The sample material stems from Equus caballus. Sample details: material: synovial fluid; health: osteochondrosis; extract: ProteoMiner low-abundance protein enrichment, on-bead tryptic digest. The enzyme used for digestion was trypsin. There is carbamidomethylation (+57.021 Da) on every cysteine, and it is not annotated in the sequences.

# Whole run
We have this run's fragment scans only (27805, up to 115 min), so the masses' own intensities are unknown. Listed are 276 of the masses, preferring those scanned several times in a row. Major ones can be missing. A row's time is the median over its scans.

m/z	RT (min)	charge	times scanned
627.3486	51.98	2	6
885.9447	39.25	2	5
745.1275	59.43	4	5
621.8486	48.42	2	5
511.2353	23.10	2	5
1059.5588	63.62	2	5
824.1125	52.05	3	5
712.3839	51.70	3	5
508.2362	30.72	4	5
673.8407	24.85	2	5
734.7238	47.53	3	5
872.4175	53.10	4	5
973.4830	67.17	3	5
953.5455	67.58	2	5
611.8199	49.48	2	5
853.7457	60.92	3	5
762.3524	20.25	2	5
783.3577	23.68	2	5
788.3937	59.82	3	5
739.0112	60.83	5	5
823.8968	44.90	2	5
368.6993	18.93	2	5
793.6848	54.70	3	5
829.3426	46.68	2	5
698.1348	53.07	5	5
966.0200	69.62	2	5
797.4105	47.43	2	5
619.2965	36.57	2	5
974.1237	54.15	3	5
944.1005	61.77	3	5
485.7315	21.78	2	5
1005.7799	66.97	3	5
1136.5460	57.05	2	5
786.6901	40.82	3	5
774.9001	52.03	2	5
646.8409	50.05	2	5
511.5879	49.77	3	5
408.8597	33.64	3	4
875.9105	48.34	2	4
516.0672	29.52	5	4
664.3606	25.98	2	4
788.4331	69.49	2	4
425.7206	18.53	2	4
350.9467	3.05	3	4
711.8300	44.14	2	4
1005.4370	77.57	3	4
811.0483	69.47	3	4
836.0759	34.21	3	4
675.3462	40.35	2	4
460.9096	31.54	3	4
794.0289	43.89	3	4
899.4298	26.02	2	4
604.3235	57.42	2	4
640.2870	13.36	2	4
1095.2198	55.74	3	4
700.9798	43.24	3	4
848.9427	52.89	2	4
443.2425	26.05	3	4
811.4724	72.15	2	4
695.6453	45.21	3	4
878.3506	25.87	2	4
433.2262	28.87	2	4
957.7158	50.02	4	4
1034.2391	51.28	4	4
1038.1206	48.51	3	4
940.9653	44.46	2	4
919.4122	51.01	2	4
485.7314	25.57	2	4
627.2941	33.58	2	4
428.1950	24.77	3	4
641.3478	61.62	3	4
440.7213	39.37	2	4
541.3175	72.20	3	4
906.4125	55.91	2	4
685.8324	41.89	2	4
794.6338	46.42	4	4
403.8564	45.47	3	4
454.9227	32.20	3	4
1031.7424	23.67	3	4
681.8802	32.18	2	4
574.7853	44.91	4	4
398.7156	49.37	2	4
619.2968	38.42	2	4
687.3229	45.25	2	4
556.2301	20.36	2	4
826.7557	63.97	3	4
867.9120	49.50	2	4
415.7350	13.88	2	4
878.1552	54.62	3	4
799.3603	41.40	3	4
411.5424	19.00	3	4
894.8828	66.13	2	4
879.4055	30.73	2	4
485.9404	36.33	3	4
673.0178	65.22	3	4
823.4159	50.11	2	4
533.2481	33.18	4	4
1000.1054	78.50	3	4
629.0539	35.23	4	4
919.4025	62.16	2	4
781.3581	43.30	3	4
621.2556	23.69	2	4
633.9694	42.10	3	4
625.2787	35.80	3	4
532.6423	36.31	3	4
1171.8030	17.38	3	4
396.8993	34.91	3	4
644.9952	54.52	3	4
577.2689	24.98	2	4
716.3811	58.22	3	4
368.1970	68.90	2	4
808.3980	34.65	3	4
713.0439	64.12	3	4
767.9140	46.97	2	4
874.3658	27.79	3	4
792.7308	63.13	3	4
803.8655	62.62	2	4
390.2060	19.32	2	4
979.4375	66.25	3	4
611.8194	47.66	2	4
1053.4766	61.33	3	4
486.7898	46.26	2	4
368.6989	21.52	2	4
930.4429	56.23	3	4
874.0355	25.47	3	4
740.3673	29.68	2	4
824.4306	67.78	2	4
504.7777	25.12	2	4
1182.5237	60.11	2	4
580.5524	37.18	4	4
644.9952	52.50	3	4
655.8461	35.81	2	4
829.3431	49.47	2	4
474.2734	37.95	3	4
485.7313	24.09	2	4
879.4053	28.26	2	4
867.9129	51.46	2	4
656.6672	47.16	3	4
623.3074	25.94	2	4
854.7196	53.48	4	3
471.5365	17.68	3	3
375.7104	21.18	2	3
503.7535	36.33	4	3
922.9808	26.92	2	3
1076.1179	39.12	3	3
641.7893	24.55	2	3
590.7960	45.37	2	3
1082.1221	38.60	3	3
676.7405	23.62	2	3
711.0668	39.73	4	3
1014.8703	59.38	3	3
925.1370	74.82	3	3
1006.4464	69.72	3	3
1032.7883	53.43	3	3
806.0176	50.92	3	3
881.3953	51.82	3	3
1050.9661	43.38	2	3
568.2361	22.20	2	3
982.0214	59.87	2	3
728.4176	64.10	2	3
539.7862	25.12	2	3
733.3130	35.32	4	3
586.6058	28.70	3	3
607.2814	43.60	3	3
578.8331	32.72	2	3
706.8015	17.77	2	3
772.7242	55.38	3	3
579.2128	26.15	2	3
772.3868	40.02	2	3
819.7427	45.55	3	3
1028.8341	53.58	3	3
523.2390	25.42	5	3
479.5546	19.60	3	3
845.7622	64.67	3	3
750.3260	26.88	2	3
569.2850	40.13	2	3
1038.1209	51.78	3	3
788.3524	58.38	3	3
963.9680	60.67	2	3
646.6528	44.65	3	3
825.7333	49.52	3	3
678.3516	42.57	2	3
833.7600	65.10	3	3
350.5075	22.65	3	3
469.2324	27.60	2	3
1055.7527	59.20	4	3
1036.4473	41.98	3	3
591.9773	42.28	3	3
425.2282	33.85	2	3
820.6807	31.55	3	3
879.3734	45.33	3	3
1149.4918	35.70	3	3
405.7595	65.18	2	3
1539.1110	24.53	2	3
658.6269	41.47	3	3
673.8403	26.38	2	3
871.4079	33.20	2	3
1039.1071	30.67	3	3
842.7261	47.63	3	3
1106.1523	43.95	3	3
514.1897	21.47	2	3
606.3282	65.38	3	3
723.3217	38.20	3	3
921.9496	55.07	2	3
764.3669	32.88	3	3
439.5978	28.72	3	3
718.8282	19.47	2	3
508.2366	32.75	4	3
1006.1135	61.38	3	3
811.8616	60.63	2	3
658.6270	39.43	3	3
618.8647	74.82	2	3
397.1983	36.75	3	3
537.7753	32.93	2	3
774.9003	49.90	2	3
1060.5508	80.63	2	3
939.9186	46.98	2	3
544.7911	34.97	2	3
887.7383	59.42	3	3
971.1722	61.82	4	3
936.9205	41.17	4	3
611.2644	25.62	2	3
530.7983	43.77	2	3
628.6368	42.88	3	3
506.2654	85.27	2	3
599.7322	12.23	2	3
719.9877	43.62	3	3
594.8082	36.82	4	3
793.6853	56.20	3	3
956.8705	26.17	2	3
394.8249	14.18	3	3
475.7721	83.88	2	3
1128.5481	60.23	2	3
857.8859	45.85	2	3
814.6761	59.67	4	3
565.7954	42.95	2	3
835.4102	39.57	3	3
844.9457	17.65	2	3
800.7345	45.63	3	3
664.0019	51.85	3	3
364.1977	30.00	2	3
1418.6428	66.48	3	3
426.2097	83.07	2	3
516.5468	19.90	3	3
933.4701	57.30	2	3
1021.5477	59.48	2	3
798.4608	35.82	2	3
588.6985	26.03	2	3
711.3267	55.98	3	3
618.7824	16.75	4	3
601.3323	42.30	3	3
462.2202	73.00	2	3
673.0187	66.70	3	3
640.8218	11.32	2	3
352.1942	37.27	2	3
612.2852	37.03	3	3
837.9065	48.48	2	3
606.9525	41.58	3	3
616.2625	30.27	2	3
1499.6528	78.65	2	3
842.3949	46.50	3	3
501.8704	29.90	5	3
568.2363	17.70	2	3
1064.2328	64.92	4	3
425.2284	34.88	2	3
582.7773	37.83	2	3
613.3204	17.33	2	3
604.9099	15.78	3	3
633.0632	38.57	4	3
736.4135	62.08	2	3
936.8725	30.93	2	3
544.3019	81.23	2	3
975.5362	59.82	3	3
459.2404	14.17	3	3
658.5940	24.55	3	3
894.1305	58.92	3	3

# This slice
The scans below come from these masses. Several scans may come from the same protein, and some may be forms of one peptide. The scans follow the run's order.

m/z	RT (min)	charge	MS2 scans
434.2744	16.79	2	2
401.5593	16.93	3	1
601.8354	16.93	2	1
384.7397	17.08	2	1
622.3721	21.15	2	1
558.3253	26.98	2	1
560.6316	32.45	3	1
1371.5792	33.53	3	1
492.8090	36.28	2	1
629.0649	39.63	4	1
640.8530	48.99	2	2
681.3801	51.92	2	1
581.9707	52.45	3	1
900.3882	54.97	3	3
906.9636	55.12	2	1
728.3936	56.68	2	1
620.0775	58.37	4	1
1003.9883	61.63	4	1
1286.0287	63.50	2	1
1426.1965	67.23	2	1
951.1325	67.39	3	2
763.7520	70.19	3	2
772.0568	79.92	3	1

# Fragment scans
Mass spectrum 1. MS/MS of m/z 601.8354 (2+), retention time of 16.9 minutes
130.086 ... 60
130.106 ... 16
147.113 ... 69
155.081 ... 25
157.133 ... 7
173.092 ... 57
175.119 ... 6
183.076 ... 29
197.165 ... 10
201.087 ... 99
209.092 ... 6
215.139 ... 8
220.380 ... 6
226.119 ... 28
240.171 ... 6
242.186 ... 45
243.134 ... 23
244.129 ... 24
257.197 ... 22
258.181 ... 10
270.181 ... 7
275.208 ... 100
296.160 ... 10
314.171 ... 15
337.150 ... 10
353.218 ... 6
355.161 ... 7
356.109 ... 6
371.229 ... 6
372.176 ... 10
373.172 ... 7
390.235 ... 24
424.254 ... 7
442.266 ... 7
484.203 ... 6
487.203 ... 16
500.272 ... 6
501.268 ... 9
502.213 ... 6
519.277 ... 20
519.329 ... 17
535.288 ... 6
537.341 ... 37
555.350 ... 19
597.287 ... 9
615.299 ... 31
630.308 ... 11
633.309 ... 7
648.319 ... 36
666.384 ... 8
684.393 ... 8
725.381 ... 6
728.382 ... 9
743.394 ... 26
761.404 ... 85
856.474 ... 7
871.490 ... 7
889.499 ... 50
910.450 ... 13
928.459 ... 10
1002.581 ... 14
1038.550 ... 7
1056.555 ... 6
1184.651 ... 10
Ranking:
1. EALKLEEDKK | high
From: Complement C3 (C3, A0A9L0RG95)
Ions assigned: 275.208 -> y2, 201.087 -> b2, 761.404 -> y6, 147.113 -> y1, 130.086 -> y1-17, 173.092 -> a2, 889.499 -> y7, 242.186 -> LK internal, 537.341 -> b5-18, 648.319 -> y5, 183.076 -> b2-18, 743.394 -> y6-18, 390.235 -> y3, 244.129 -> DK internal, 243.134 -> LE internal, 257.197 -> y2-18, 519.277 -> y4, 555.350 -> b5, 487.203 -> LEED internal, 314.171 -> b3, 1002.581 -> y8, 910.450 -> b8-18, 630.308 -> y5-18, 296.160 -> b3-18, 928.459 -> b8, 258.181 -> y2-17, 372.176 -> LEE internal, 501.268 -> y4-18, 684.393 -> b6, 666.384 -> b6-18, 215.139 -> LE-28 internal, 373.172 -> EDK internal, 442.266 -> b4, 1038.550 -> b9-18, 355.161 -> EDK-18 internal, 871.490 -> y7-18, 424.254 -> b4-18, 371.229 -> KLE internal, 1056.555 -> b9, 502.213 -> EEDK internal, 500.272 -> KLEE internal, 353.218 -> KLE-18 internal

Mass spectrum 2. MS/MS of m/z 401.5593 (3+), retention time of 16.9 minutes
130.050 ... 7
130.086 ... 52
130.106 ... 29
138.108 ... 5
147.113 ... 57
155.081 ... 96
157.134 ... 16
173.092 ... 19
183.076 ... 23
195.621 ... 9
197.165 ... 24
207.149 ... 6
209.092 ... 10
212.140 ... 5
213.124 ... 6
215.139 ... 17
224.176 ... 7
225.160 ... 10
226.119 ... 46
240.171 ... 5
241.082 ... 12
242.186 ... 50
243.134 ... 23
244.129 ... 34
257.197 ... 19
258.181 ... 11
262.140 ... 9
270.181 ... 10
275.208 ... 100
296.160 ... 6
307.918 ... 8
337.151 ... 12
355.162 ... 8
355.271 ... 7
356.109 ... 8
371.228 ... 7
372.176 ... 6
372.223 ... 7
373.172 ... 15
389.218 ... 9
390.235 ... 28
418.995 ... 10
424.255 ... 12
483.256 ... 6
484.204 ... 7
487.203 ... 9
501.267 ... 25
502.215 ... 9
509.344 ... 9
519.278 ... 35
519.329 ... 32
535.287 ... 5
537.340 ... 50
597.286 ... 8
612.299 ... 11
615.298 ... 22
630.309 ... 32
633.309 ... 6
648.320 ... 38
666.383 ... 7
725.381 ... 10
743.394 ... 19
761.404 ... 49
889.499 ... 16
Same neutral mass as scan 1, at another charge and at about the same time. The peaks in common include that scan's y1, y2, y3, y4, y5, y6 and y7.
Ranking:
1. EALKLEEDKK | high
From: Complement C3 (C3, A0A9L0RG95)
Ions assigned: 275.208 -> y2, 147.113 -> y1, 130.086 -> y1-17, 537.340 -> b5-18, 242.186 -> LK internal, 761.404 -> y6, 648.320 -> y5, 519.278 -> y4, 244.129 -> DK internal, 630.309 -> y5-18, 390.235 -> y3, 501.267 -> y4-18, 183.076 -> b2-18, 243.134 -> LE internal, 743.394 -> y6-18, 173.092 -> a2, 257.197 -> y2-18, 215.139 -> LE-28 internal, 889.499 -> y7, 373.172 -> EDK internal, 424.255 -> b4-18, 258.181 -> y2-17, 195.621 -> y3(2+), 502.215 -> EEDK internal, 487.203 -> LEED internal, 355.162 -> EDK-18 internal, 371.228 -> KLE internal, 355.271 -> LKL internal, 666.383 -> b6-18, 372.223 -> y3-18, 372.176 -> LEE internal, 296.160 -> b3-18, 213.124 -> b4-17(2+), 138.108 -> y2(2+)

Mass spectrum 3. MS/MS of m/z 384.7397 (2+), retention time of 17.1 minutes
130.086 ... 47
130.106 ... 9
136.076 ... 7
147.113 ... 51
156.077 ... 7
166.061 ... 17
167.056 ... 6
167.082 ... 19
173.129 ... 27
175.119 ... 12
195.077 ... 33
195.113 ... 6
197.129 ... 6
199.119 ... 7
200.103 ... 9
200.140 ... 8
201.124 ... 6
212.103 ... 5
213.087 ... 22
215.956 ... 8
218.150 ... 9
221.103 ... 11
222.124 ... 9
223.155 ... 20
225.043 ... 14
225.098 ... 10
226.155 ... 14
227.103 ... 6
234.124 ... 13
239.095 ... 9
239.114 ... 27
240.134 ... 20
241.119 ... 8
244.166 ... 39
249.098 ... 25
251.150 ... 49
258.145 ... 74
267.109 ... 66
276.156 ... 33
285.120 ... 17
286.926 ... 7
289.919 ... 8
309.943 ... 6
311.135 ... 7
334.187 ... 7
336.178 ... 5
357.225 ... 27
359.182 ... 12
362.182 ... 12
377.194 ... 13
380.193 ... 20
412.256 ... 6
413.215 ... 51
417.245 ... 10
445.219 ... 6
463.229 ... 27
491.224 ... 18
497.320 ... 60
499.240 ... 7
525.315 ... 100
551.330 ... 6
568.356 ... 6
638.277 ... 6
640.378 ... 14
Ranking:
1. SIRPAPK | fairly high
From: Complement C3 (C3, A0A9L0RG95)
Ions assigned: 525.315 -> b5, 497.320 -> a5, 147.113 -> y1, 130.086 -> y1-17, 244.166 -> y2, 173.129 -> a2, 357.225 -> b3, 226.155 -> y2-18, 201.124 -> b2, 568.356 -> y5, 412.256 -> y4, 551.330 -> y5-17

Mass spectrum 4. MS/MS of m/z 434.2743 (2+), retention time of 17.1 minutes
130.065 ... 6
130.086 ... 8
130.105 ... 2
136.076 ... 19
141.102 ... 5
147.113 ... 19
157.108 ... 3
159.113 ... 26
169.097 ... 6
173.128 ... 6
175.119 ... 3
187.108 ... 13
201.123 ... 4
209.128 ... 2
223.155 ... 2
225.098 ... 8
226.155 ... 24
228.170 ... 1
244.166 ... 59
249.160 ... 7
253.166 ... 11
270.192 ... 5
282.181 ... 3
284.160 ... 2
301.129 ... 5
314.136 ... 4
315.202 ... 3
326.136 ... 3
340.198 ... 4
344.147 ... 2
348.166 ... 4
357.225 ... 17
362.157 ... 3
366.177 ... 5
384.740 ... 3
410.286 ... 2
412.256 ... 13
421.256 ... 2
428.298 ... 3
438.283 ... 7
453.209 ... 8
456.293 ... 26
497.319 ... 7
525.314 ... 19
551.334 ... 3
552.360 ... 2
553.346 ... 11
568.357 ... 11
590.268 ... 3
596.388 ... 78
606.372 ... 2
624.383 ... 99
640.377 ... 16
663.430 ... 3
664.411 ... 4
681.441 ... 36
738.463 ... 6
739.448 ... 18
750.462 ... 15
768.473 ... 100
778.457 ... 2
Against scan 3, this peptide measures about 99.07 Da heavier. The peaks in common include that scan's y1, y2, y4 and y5. Shifted by that mass: scan 3's b3 to 456.293 (b4 here), b5 to 624.383 (b6 here).
Ranking:
1. VSIRPAPK | high
From: Complement C3 (C3, A0A9L0RG95)
Ions assigned: 768.473 -> y7, 624.383 -> b6, 596.388 -> a6, 244.166 -> y2, 681.441 -> y6, 159.113 -> a2, 456.293 -> b4, 226.155 -> y2-18, 147.113 -> y1, 357.225 -> SIR internal, 750.462 -> y7-18, 187.108 -> b2, 412.256 -> y4, 568.357 -> y5, 553.346 -> b5, 130.086 -> y1-17, 438.283 -> b4-18, 169.097 -> b2-18, 173.128 -> SI-28 internal, 270.192 -> IR internal, 201.123 -> SI internal, 664.411 -> y6-17, 551.334 -> y5-17, 384.740 -> y7(2+), 315.202 -> y3, 282.181 -> b3-18, 428.298 -> a4, 606.372 -> b6-18

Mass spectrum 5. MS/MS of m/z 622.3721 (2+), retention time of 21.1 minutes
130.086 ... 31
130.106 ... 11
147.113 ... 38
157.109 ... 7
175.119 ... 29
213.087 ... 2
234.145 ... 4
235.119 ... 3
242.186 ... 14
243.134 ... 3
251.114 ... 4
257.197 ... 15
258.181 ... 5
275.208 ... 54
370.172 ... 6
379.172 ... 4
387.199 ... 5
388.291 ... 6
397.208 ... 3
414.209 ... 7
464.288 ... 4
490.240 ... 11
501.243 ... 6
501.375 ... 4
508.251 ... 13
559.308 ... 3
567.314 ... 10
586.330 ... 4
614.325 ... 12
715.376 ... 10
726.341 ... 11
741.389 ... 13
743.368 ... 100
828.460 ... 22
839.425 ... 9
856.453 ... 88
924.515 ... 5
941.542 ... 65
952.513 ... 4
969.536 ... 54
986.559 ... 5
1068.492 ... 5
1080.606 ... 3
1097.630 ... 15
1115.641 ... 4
Ranking:
1. RQESLELIKK | high
From: Complement C3 (C3, A0A9L0RG95)
Ions assigned: 743.368 -> b6, 856.453 -> b7, 941.542 -> a8, 969.536 -> b8, 275.208 -> y2, 147.113 -> y1, 130.086 -> y1-17, 828.460 -> a7, 257.197 -> y2-18, 1097.630 -> b9, 242.186 -> IK internal, 614.325 -> b5, 726.341 -> b6-17, 715.376 -> a6, 839.425 -> b7-17, 414.209 -> b3, 388.291 -> y3, 501.243 -> b4, 258.181 -> y2-17, 501.375 -> y4, 952.513 -> b8-17, 586.330 -> a5, 243.134 -> LE internal, 1080.606 -> b9-17

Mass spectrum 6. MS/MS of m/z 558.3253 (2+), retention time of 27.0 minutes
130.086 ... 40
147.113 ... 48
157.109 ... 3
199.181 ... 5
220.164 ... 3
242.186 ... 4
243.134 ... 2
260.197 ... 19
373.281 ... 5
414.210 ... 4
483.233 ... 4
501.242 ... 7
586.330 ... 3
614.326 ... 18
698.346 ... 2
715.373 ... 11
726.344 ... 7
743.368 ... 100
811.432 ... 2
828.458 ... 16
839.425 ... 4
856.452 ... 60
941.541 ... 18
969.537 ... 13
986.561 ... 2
Relative to scan 5, the neutral mass is about 128.09 Da lighter. Shared peaks include scan 5's b3, b4, b5, b6, b7, b8 and y1. Moved by the same mass: that scan's y3 to 260.197 (y2 here), y4 to 373.281 (y3 here).
Ranking:
1. RQESLELIK | high
From: Complement C3 (C3, A0A9L0RG95)
Ions assigned: 743.368 -> b6, 856.452 -> b7, 147.113 -> y1, 130.086 -> y1-17, 260.197 -> y2, 614.326 -> b5, 941.541 -> a8, 828.458 -> a7, 969.537 -> b8, 715.373 -> a6, 726.344 -> b6-17, 501.242 -> b4, 373.281 -> y3, 839.425 -> b7-17, 414.210 -> b3, 242.186 -> y2-18, 483.233 -> b4-18, 586.330 -> a5, 243.134 -> LE internal

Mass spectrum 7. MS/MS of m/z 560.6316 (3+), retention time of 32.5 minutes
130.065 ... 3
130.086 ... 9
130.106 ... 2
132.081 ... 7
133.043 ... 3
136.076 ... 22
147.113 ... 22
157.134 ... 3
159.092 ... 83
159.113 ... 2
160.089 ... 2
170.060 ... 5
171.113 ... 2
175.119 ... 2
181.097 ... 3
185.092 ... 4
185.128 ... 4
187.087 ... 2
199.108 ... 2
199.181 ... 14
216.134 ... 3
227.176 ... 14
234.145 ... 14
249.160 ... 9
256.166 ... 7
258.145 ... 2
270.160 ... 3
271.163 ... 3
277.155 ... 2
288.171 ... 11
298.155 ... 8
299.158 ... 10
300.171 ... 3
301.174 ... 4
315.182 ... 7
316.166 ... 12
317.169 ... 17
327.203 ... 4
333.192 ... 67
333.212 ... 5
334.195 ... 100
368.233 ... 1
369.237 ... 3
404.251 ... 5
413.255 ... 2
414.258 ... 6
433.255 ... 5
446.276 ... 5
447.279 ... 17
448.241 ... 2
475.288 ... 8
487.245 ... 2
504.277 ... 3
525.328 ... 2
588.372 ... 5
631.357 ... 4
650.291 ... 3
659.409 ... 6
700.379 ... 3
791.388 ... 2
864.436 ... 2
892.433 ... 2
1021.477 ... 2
Ranking:
1. YIRPTCTEALAAVSK | high
From: Carboxypeptidase B2 (CPB2, A0A5F5PLV2)
Ions assigned: 147.113 -> y1, 136.076 -> Imm-Y, 234.145 -> y2, 249.160 -> a2, 130.086 -> y1-17, 475.288 -> y5, 256.166 -> ALA internal, 659.409 -> y7, 333.212 -> y3, 588.372 -> y6, 433.255 -> b3, 404.251 -> y4, 327.203 -> ALAA internal, 631.357 -> b5, 133.043 -> Imm-C(cam), 216.134 -> y2-18, 1021.477 -> b8, 258.145 -> AVS internal, 892.433 -> b7, 277.155 -> b2, 864.436 -> a7, 791.388 -> b6

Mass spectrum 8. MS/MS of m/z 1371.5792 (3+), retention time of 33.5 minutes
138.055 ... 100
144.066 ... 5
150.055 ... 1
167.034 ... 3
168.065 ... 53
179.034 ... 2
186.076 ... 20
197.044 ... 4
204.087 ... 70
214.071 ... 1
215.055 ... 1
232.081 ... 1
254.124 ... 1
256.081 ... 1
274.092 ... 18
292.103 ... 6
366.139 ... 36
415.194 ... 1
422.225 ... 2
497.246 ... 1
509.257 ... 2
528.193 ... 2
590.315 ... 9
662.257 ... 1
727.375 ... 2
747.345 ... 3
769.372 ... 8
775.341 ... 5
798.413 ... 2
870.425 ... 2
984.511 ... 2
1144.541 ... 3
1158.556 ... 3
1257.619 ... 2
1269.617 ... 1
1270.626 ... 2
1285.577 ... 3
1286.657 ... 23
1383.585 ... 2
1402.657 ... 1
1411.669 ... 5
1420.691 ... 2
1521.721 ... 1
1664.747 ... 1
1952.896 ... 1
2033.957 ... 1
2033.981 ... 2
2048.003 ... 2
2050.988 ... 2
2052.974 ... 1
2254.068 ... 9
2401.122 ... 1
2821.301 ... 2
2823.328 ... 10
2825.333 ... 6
Ranking:
1. SSLNQTYICSVAHPASSTK with an N-glycan of about 2061 Da, composition not settled, taking the precursor as the M+1 isotope peak | fairly high
From: Immunoglobulin heavy constant mu (IGHM, H9GZQ9)
Ions assigned: 138.055 -> oxonium HexNAc fragment, 204.087 -> oxonium HexNAc, 168.065 -> oxonium HexNAc-2H2O, 366.139 -> oxonium HexHexNAc, 186.076 -> oxonium HexNAc-H2O, 2254.068 -> Y1, 590.315 -> y6, 144.066 -> oxonium HexNAc fragment, 1144.541 -> y11, 528.193 -> oxonium Hex2HexNAc, 2050.988 -> Y0, 727.375 -> y7, 798.413 -> y8, 1257.619 -> y12, 1420.691 -> y13, 984.511 -> y10, 422.225 -> y4

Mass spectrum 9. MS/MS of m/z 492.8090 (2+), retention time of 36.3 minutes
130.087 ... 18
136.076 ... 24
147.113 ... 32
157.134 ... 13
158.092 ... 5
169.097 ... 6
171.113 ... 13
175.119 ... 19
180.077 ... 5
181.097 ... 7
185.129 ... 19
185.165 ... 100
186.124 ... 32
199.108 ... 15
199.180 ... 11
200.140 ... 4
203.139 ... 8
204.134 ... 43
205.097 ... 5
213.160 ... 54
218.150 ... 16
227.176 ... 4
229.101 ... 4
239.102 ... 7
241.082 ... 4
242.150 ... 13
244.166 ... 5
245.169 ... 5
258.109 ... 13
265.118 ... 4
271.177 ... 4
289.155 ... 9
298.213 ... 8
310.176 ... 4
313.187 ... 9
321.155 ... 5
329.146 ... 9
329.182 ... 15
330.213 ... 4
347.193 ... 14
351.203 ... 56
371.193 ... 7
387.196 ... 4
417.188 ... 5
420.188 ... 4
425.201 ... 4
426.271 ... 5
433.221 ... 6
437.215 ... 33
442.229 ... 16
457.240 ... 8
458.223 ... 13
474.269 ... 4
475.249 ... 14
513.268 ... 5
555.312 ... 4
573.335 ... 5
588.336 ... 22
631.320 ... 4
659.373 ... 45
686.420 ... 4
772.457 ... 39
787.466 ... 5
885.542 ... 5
Ranking:
1. VLIALQEAK | high
From: Complement C3 (C3, A0A9L0RG95)
Ions assigned: 185.165 -> a2, 213.160 -> b2, 659.373 -> y6, 772.457 -> y7, 147.113 -> y1, 588.336 -> y5, 185.129 -> IA internal, 130.087 -> y1-17, 442.229 -> ALQE internal, 218.150 -> y2, 329.182 -> y3-18, 475.249 -> y4, 347.193 -> y3, 258.109 -> QE internal, 242.150 -> LQ internal, 157.134 -> IA-28 internal, 458.223 -> y4-17, 199.180 -> LI-28 internal, 313.187 -> ALQ internal, 329.146 -> QEA internal, 298.213 -> LIA internal, 457.240 -> y4-18, 371.193 -> LQE internal, 885.542 -> y8, 426.271 -> IALQ internal, 200.140 -> y2-18, 227.176 -> LI internal

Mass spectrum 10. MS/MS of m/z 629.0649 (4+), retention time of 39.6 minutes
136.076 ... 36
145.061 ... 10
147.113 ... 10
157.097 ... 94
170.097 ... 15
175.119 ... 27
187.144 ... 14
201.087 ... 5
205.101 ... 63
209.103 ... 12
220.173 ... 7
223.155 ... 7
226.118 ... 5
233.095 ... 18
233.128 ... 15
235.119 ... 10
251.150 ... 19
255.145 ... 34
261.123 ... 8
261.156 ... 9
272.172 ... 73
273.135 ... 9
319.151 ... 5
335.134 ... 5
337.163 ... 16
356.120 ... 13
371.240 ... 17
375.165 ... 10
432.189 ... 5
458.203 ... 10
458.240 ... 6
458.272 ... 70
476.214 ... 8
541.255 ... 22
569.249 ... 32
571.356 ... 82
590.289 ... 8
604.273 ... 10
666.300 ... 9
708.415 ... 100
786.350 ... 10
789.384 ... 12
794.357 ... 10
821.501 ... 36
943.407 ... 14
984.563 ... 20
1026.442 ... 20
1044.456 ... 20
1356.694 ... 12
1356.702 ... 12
Ranking:
1. TMQAHPYNTLGGSGNYLHLSVPR | high
From: Complement C3 (C3, A0A9L0RG95)
Ions assigned: 708.415 -> y6, 571.356 -> y5, 272.172 -> y2, 458.272 -> y4, 205.101 -> a2, 821.501 -> y7, 136.076 -> Imm-Y, 255.145 -> y2-17, 569.249 -> b5, 175.119 -> y1, 541.255 -> a5, 1044.456 -> b9, 984.563 -> y8, 1026.442 -> b9-18, 251.150 -> LH internal, 233.095 -> b2, 371.240 -> y3, 337.163 -> QAH internal, 233.128 -> PY-28 internal, 943.407 -> b8, 1356.702 -> y13, 209.103 -> AH internal, 235.119 -> HP internal, 375.165 -> PYN internal, 145.061 -> GS internal, 666.300 -> b6, 261.123 -> PY internal, 476.214 -> PYNT internal, 223.155 -> LH-28 internal, 335.134 -> GNY internal, 432.189 -> b4

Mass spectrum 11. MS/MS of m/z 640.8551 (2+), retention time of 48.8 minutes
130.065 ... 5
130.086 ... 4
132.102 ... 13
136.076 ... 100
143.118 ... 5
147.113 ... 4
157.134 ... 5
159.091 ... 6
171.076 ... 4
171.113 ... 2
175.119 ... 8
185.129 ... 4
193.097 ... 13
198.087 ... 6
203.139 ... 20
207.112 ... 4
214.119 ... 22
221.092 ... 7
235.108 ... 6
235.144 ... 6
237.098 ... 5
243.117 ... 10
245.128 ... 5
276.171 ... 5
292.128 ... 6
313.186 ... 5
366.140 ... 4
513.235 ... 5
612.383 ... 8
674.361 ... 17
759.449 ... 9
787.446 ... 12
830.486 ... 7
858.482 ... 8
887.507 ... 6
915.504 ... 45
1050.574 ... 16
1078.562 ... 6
Ranking:
1. RPYSVAIAGYAL | high
From: Complement C3 (C3, A0A9L0RG95)
Ions assigned: 136.076 -> Imm-Y, 915.504 -> b9, 203.139 -> y2, 674.361 -> b6, 1050.574 -> a10, 132.102 -> y1, 193.097 -> GY-28 internal, 787.446 -> b7, 759.449 -> a7, 858.482 -> b8, 830.486 -> a8, 221.092 -> GY internal, 887.507 -> a9, 292.128 -> AGY internal, 235.108 -> YA internal, 1078.562 -> b10, 143.118 -> VA-28 internal, 313.186 -> AIAG internal, 185.129 -> y2-18, 207.112 -> YA-28 internal, 171.113 -> VA internal

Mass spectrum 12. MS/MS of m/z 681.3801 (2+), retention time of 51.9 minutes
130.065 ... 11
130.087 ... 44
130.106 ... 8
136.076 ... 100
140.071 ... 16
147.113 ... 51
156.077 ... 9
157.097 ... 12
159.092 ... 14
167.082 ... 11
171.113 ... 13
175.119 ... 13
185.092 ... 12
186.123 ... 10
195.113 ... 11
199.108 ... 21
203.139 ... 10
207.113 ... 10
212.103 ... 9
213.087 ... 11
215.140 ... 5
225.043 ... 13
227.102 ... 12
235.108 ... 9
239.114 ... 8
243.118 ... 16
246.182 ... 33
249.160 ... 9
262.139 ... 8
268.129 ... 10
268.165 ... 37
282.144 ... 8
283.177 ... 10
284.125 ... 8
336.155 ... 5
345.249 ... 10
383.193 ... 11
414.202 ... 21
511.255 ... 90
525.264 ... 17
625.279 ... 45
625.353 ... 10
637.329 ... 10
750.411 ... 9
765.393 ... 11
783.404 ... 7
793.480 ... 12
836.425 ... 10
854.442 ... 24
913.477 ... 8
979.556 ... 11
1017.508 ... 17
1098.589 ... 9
Ranking:
1. PPSTWLTAYVVK | high
From: Complement C3 (C3, A0A9L0RG95)
Ions assigned: 136.076 -> Imm-Y, 147.113 -> y1, 130.087 -> y1-17, 246.182 -> y2, 854.442 -> b8, 1017.508 -> b9, 159.092 -> Imm-W, 157.097 -> PS-28 internal, 185.092 -> PS internal, 793.480 -> y7, 383.193 -> b4, 765.393 -> b7-18, 979.556 -> y8, 195.113 -> b2, 167.082 -> PS-18 internal, 207.113 -> AY-28 internal, 836.425 -> b8-18, 345.249 -> y3, 235.108 -> AY internal, 282.144 -> b3, 783.404 -> b7, 336.155 -> TAY internal, 215.140 -> LT internal

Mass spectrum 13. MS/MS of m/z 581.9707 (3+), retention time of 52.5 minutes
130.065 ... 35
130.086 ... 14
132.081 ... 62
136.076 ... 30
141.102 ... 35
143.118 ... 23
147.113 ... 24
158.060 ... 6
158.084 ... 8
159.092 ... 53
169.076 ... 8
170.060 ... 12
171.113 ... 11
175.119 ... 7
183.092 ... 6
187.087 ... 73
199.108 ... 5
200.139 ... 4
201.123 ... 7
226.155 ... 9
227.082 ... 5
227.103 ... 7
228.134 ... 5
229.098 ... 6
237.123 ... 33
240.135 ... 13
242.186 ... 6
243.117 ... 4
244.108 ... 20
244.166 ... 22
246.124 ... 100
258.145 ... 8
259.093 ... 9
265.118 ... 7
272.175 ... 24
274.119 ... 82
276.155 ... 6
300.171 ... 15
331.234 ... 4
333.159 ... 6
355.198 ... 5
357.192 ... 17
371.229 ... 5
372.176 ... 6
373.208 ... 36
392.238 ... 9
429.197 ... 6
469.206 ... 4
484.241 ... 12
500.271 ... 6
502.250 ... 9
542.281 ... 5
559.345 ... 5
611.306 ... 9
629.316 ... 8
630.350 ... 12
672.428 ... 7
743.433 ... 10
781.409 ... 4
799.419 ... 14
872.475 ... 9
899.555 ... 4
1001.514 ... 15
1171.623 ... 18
Ranking:
1. SWLWGIEELKEPEK | high
From: a variant or close relative of Complement C3 (C3, A0A9L0RG95)
Ions assigned: 246.124 -> a2, 274.119 -> b2, 159.092 -> Imm-W, 373.208 -> y3, 147.113 -> y1, 1171.623 -> y10, 357.192 -> LWG internal, 1001.514 -> y8, 130.086 -> y1-17, 484.241 -> y4-18, 630.350 -> y5, 743.433 -> y6, 872.475 -> y7, 502.250 -> y4, 258.145 -> y2-18, 372.176 -> IEE internal, 276.155 -> y2, 429.197 -> GIEE internal, 500.271 -> EELK internal, 355.198 -> y3-18, 371.229 -> ELK internal, 243.117 -> y4-17(2+)

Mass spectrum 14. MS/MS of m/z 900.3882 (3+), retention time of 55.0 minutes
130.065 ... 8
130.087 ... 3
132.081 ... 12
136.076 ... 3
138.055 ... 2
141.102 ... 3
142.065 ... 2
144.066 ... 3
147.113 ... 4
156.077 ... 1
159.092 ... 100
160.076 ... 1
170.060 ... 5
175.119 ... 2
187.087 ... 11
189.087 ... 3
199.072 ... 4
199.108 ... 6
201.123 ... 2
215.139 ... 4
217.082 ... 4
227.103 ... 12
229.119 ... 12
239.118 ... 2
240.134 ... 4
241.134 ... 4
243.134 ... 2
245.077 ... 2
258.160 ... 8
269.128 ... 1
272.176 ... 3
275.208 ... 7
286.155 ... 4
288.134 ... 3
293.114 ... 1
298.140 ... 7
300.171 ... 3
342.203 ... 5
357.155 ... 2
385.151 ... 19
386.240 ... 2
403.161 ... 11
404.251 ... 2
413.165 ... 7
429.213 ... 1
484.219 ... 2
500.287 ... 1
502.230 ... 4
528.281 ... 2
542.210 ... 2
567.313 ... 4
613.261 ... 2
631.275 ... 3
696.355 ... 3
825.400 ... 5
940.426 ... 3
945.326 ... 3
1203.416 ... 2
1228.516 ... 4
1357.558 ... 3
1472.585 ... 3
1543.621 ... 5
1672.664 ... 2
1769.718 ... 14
Ranking:
1. DTWVELWPEADECQDEEYEKK | high
From: Complement C3 (C3, A0A9L0RG95)
Ions assigned: 159.092 -> Imm-W, 385.151 -> b3-18, 1769.718 -> y14, 229.119 -> VE internal, 227.103 -> PE internal, 403.161 -> b3, 258.160 -> WV-28 internal, 413.165 -> PEAD internal, 275.208 -> y2, 298.140 -> PEA internal, 199.108 -> PE-28 internal, 825.400 -> y6, 1543.621 -> y12, 342.203 -> VEL internal, 286.155 -> WV internal, 567.313 -> y4, 502.230 -> b4, 217.082 -> b2, 1228.516 -> y9, 147.113 -> y1, 199.072 -> b2-18, 215.139 -> EL-28 internal, 1472.585 -> y11, 136.076 -> Imm-Y, 189.087 -> a2, 1357.558 -> y10, 130.087 -> y1-17, 940.426 -> y7, 631.275 -> b5, 696.355 -> y5, 288.134 -> TW internal, 300.171 -> LW internal, 272.176 -> LW-28 internal, 243.134 -> EL internal, 542.210 -> PEADE internal, 528.281 -> WVEL internal, 201.123 -> VE-28 internal, 404.251 -> y3, 245.077 -> DE internal, 386.240 -> y3-18, 1672.664 -> y13, 484.219 -> b4-18, 613.261 -> b5-18, 429.213 -> ELW internal, 293.114 -> EY internal

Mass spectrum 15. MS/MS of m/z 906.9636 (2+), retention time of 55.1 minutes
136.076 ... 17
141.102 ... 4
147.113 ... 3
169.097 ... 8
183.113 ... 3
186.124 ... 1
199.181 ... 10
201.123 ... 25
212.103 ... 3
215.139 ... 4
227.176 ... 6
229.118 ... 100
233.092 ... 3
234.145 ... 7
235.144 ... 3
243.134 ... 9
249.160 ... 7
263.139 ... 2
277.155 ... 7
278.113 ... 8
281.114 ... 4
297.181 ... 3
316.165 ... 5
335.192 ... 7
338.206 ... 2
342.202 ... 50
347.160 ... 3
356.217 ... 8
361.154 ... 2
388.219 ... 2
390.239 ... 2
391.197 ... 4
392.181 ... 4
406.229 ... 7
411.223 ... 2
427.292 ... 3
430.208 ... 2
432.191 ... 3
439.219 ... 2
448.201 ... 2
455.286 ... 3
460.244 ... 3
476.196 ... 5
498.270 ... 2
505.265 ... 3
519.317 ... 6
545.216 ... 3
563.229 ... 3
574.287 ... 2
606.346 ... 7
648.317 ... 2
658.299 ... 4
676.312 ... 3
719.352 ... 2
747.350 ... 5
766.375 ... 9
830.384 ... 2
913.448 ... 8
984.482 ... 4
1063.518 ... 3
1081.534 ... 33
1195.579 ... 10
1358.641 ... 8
Ranking:
1. VELLYNPAFCSLATSK | high
From: Complement C3 (C3, A0A9L0RG95)
Ions assigned: 229.118 -> b2, 342.202 -> b3, 1081.534 -> y10, 201.123 -> a2, 136.076 -> Imm-Y, 1195.579 -> y11, 199.181 -> LL-28 internal, 243.134 -> EL internal, 766.375 -> y7, 913.448 -> y8, 169.097 -> PA internal, 278.113 -> YN internal, 1358.641 -> y12, 356.217 -> ELL internal, 606.346 -> y6, 277.155 -> LY internal, 406.229 -> y4, 234.145 -> y2, 335.192 -> y3, 249.160 -> LY-28 internal, 227.176 -> LL internal, 519.317 -> y5, 316.165 -> PAF internal, 476.196 -> PAFC internal, 984.482 -> y9, 141.102 -> PA-28 internal, 215.139 -> EL-28 internal, 391.197 -> LYN internal, 212.103 -> NP internal, 427.292 -> a4, 676.312 -> PAFCSL internal, 1063.518 -> y10-18, 147.113 -> y1, 563.229 -> PAFCS internal, 455.286 -> b4, 432.191 -> CSLA internal, 361.154 -> CSL internal, 388.219 -> y4-18, 390.239 -> LLY internal, 430.208 -> NPAF internal, 338.206 -> ELL-18 internal

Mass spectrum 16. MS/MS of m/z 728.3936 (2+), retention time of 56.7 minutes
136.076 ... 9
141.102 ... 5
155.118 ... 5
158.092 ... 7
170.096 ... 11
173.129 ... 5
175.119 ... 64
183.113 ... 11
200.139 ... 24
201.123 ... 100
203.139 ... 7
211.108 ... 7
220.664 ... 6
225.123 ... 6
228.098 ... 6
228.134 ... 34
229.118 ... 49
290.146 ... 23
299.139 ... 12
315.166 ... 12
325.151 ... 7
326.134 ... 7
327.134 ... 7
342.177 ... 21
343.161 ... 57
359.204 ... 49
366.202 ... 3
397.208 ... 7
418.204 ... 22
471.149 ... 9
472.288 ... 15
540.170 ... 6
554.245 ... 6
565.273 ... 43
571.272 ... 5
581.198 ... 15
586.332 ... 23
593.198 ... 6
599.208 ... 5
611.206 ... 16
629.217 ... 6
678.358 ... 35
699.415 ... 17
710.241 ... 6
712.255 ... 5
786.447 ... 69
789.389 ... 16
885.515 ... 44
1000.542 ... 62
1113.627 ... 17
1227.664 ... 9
Ranking:
1. DLNLDVSINLPSR | high
From: Complement C3 (C3, A0A9L0RG95)
Ions assigned: 201.123 -> a2, 786.447 -> y7, 175.119 -> y1, 1000.542 -> y9, 343.161 -> b3, 359.204 -> y3, 229.118 -> b2, 885.515 -> y8, 228.134 -> LN internal, 200.139 -> LN-28 internal, 586.332 -> y5, 342.177 -> y3-17, 1113.627 -> y10, 699.415 -> y6, 472.288 -> y4, 315.166 -> a3, 1227.664 -> y11, 158.092 -> y1-17, 211.108 -> b2-18, 325.151 -> b3-18, 326.134 -> b3-17, 554.245 -> b5-17, 571.272 -> b5

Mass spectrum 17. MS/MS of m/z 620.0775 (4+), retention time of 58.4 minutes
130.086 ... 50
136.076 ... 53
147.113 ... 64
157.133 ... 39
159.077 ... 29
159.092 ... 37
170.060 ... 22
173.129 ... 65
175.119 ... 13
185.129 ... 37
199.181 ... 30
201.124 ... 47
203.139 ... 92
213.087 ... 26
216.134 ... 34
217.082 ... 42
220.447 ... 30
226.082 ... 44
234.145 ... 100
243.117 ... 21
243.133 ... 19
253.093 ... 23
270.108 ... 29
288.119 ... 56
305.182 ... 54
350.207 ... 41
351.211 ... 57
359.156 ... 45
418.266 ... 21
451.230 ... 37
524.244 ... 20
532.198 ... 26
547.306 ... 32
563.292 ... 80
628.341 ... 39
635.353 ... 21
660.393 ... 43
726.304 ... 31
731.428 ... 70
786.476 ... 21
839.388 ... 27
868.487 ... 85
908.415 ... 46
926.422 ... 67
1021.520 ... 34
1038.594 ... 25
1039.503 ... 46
Ranking:
1. SKDHEELSLLASEAVHAIEIASK | high
From: Carboxypeptidase B2 (CPB2, A0A5F5PLV2)
Ions assigned: 234.145 -> y2, 868.487 -> y8, 731.428 -> y7, 926.422 -> b8, 147.113 -> y1, 288.119 -> ASE internal, 305.182 -> y3, 130.086 -> y1-17, 201.124 -> y4-17(2+), 908.415 -> b8-18, 1039.503 -> b9, 359.156 -> ASEA internal, 660.393 -> y6, 217.082 -> SE internal, 157.133 -> LA-28 internal, 185.129 -> LA internal, 451.230 -> HAIE internal, 216.134 -> b2, 1021.520 -> b19-18(2+), 547.306 -> y5, 726.304 -> b6, 159.077 -> AS internal, 270.108 -> ASE-18 internal, 839.388 -> b7, 1038.594 -> y10, 253.093 -> DH internal, 418.266 -> y4, 243.133 -> EL internal

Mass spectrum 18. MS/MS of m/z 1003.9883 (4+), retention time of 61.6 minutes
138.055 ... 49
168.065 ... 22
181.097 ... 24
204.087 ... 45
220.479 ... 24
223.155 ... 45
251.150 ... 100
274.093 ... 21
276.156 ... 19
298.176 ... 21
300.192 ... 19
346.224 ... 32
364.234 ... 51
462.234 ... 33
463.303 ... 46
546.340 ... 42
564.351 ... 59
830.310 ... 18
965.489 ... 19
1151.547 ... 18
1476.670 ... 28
Ranking:
1. HLIVTPSGCGEQNMISMTPTVIAVHYLDQTEQWEK | fairly high
From: Complement C3 (C3, A0A9L0RG95)
Ions assigned: 251.150 -> b2, 564.351 -> b5, 364.234 -> b3, 463.303 -> b4, 223.155 -> a2, 546.340 -> b5-18, 462.234 -> y3, 346.224 -> b3-18, 1476.670 -> y11, 298.176 -> VTP internal, 965.489 -> b9, 276.156 -> y2, 1151.547 -> b11

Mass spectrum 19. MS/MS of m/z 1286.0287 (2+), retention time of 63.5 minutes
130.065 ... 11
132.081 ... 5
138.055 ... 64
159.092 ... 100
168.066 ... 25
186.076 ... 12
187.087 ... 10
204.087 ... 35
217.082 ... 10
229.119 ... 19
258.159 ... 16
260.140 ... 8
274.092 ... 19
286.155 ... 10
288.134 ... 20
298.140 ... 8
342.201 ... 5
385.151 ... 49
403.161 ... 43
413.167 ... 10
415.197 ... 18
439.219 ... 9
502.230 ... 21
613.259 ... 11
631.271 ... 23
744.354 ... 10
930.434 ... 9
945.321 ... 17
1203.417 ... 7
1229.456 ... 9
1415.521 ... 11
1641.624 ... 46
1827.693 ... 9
Against scan 14, this peptide measures about 128.10 Da lighter. Shared peaks include that scan's b2, b3, b4 and b5. Moved by the same mass: scan 14's y4 to 439.219 (y3 here), y10 to 1229.456 (y9 here), y12 to 1415.521 (y11 here), y14 to 1641.624 (y13 here).
Ranking:
1. DTWVELWPEADECQDEEYEK | fairly high
From: Complement C3 (C3, A0A9L0RG95)
Ions assigned: 159.092 -> Imm-W, 385.151 -> b3-18, 1641.624 -> y13, 403.161 -> b3, 631.271 -> b5, 502.230 -> b4, 288.134 -> TW internal, 229.119 -> VE internal, 415.197 -> WVE internal, 258.159 -> WV-28 internal, 1415.521 -> y11, 613.259 -> b5-18, 413.167 -> PEAD internal, 217.082 -> b2, 286.155 -> WV internal, 744.354 -> b6, 439.219 -> y3, 1827.693 -> y14, 930.434 -> b7, 1229.456 -> y9, 298.140 -> PEA internal, 260.140 -> TW-28 internal, 342.201 -> VEL internal

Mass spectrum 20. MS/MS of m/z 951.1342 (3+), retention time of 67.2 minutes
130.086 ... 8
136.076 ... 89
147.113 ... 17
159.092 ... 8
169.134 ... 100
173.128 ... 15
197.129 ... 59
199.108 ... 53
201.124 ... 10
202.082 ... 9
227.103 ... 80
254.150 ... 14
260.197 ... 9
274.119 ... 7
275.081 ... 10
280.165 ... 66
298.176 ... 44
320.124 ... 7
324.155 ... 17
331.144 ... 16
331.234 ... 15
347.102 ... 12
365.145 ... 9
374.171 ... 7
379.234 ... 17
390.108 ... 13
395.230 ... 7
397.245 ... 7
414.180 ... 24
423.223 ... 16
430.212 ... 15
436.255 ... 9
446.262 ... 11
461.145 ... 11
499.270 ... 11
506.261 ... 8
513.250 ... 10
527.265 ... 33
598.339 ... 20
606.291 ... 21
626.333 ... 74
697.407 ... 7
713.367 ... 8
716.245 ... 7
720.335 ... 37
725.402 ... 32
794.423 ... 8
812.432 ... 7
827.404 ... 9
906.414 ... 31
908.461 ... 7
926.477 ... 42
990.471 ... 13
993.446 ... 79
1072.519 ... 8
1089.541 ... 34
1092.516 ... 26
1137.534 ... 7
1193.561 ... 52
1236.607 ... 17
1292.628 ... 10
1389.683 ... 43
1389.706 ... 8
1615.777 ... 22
Ranking:
1. VPVGCLVSNYFPEPVTVSWNCDALK | high
From: Immunoglobulin heavy constant mu (IGHM, H9GZQ9)
Ions assigned: 169.134 -> a2, 136.076 -> Imm-Y, 227.103 -> PE internal, 993.446 -> y8, 626.333 -> b6, 280.165 -> PVT-18 internal, 197.129 -> b2, 199.108 -> PE-28 internal, 1193.561 -> y10, 298.176 -> PVT internal, 1389.683 -> y12, 926.477 -> b9, 720.335 -> y6, 1089.541 -> b10, 527.265 -> PVGCL internal, 725.402 -> b7, 906.414 -> y7, 1092.516 -> y9, 414.180 -> PVGC internal, 1615.777 -> y14, 606.291 -> y5, 598.339 -> a6, 1236.607 -> b11, 324.155 -> PEP internal, 147.113 -> y1, 423.223 -> PEPV internal, 331.144 -> GCL internal, 173.128 -> VT-28 internal, 331.234 -> y3, 430.212 -> VGCL internal, 254.150 -> PVG internal, 390.108 -> NCD internal, 347.102 -> CDA internal, 446.262 -> y4, 461.145 -> NCDA internal, 201.124 -> VT internal, 1292.628 -> y11, 275.081 -> NC internal, 513.250 -> b5, 260.197 -> y2, 202.082 -> SN internal, 365.145 -> SNY internal, 794.423 -> b8-18, 159.092 -> Imm-W, 130.086 -> y1-17, 1072.519 -> b10-17, 274.119 -> SW internal, 697.407 -> a7, 908.461 -> b9-18, 374.171 -> FPE internal, 397.245 -> PVTV internal, 812.432 -> b8

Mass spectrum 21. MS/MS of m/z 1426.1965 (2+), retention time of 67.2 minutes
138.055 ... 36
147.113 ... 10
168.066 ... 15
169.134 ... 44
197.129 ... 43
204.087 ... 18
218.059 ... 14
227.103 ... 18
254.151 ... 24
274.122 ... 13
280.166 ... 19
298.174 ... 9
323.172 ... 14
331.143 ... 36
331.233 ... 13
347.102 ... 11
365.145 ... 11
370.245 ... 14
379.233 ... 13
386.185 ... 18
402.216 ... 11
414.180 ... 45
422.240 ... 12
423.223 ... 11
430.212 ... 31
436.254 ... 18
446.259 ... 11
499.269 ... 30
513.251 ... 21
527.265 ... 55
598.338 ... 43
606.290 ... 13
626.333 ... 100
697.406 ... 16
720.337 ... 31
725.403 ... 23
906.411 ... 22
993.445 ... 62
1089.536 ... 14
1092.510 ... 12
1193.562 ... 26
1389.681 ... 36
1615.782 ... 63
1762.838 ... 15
Same neutral mass as scan 20, at another charge and at about the same time. The peaks in common include scan 20's y5, y6, y7, y8, y9, y10, y12 and y14.
Ranking:
1. VPVGCLVSNYFPEPVTVSWNCDALK | high
From: Immunoglobulin heavy constant mu (IGHM, H9GZQ9)
Ions assigned: 626.333 -> b6, 1615.782 -> y14, 993.445 -> y8, 527.265 -> PVGCL internal, 414.180 -> PVGC internal, 169.134 -> a2, 598.338 -> a6, 197.129 -> b2, 1389.681 -> y12, 331.143 -> GCL internal, 720.337 -> y6, 430.212 -> VGCL internal, 1193.562 -> y10, 254.151 -> PVG internal, 725.403 -> b7, 906.411 -> y7, 513.251 -> b5, 280.166 -> PVT-18 internal, 227.103 -> PE internal, 697.406 -> a7, 1762.838 -> y15, 218.059 -> GC internal, 1089.536 -> b10, 274.122 -> CL internal, 606.290 -> y5, 331.233 -> y3, 1092.510 -> y9, 347.102 -> CDA internal, 446.259 -> y4, 423.223 -> PEPV internal, 365.145 -> SNY internal, 147.113 -> y1, 298.174 -> PVT internal

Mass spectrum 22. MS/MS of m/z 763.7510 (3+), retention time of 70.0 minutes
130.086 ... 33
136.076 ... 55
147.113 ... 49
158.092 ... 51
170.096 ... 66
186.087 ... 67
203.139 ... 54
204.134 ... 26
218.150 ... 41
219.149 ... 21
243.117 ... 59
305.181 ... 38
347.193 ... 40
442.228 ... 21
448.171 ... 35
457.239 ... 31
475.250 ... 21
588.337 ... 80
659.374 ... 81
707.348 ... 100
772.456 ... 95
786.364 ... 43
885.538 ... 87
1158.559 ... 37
Compared with scan 9, the neutral mass is about 1304.63 Da heavier. The peaks in common include scan 9's y1, y2, y3, y4, y5, y6, y7 and y8.
Ranking:
1. NAEEKDVSLTAFVLIALQEAK | high
From: Complement C3 (C3, A0A9L0RG95)
Ions assigned: 772.456 -> y7, 885.538 -> y8, 659.374 -> y6, 588.337 -> y5, 186.087 -> b2, 158.092 -> a2, 147.113 -> y1, 786.364 -> b7, 218.150 -> y2, 347.193 -> y3, 1158.559 -> b11, 130.086 -> y1-17, 457.239 -> y4-18, 475.250 -> y4, 442.228 -> ALQE internal

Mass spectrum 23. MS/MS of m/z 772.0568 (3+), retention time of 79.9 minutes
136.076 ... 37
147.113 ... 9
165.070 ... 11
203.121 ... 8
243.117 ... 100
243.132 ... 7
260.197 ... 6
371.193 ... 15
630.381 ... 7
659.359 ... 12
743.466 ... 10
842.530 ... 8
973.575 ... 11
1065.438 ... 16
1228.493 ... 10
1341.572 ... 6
Ranking:
1. KELSDDFDDYIMVIEQIIK | fairly high
From: Complement C3 (C3, A0A9L0RG95)
Ions assigned: 136.076 -> Imm-Y, 1065.438 -> b9, 371.193 -> IEQ internal, 973.575 -> y8, 743.466 -> y6, 1228.493 -> b10, 147.113 -> y1, 842.530 -> y7, 630.381 -> y5, 243.132 -> EL internal, 260.197 -> y2, 1341.572 -> b11

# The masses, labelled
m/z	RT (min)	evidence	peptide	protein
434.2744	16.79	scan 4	VSIRPAPK	Complement C3 (A0A9L0RG95)
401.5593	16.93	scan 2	EALKLEEDKK	Complement C3 (A0A9L0RG95)
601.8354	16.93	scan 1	EALKLEEDKK	Complement C3 (A0A9L0RG95)
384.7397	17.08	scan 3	SIRPAPK	Complement C3 (A0A9L0RG95)
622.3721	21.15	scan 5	RQESLELIKK	Complement C3 (A0A9L0RG95)
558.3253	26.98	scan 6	RQESLELIK	Complement C3 (A0A9L0RG95)
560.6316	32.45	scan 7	YIRPTCTEALAAVSK	CPB2
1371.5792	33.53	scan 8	SSLNQTYICSVAHPASSTK with an N-glycan of about 2061 Da, composition not settled, taking the precursor as the M+1 isotope peak	IGHM
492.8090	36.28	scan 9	VLIALQEAK	Complement C3 (A0A9L0RG95)
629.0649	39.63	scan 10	TMQAHPYNTLGGSGNYLHLSVPR	Complement C3 (A0A9L0RG95)
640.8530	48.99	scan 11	RPYSVAIAGYAL	Complement C3 (A0A9L0RG95)
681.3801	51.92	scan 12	PPSTWLTAYVVK	Complement C3 (A0A9L0RG95)
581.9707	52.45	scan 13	SWLWGIEELKEPEK	a variant or close relative of Complement C3 (A0A9L0RG95)
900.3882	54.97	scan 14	DTWVELWPEADECQDEEYEKK	Complement C3 (A0A9L0RG95)
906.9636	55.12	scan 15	VELLYNPAFCSLATSK	Complement C3 (A0A9L0RG95)
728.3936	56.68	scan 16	DLNLDVSINLPSR	Complement C3 (A0A9L0RG95)
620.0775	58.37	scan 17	SKDHEELSLLASEAVHAIEIASK	CPB2
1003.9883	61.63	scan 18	HLIVTPSGCGEQNMISMTPTVIAVHYLDQTEQWEK	Complement C3 (A0A9L0RG95)
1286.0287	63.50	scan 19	DTWVELWPEADECQDEEYEK	Complement C3 (A0A9L0RG95)
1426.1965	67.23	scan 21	VPVGCLVSNYFPEPVTVSWNCDALK	IGHM
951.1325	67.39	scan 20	VPVGCLVSNYFPEPVTVSWNCDALK	IGHM
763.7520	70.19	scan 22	NAEEKDVSLTAFVLIALQEAK	Complement C3 (A0A9L0RG95)
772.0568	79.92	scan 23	KELSDDFDDYIMVIEQIIK	Complement C3 (A0A9L0RG95)

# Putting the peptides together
- Scans 1, 2, 3, 4, 5, 6, 9, 10, 11, 12, 13, 14, 15, 16, 18, 19, 22 and 23: 17 peptides of Complement C3 (C3, A0A9L0RG95) or of its close relatives.
- Scans 7 and 17: 2 peptides of Carboxypeptidase B2 (CPB2, A0A5F5PLV2). These scans cover residues 327-349 and 436-450 of its 459 residues.
- Scans 8, 20 and 21: 2 peptides of Immunoglobulin heavy constant mu (IGHM, H9GZQ9). These scans cover residues 152-176 and 203-221 of its 525 residues.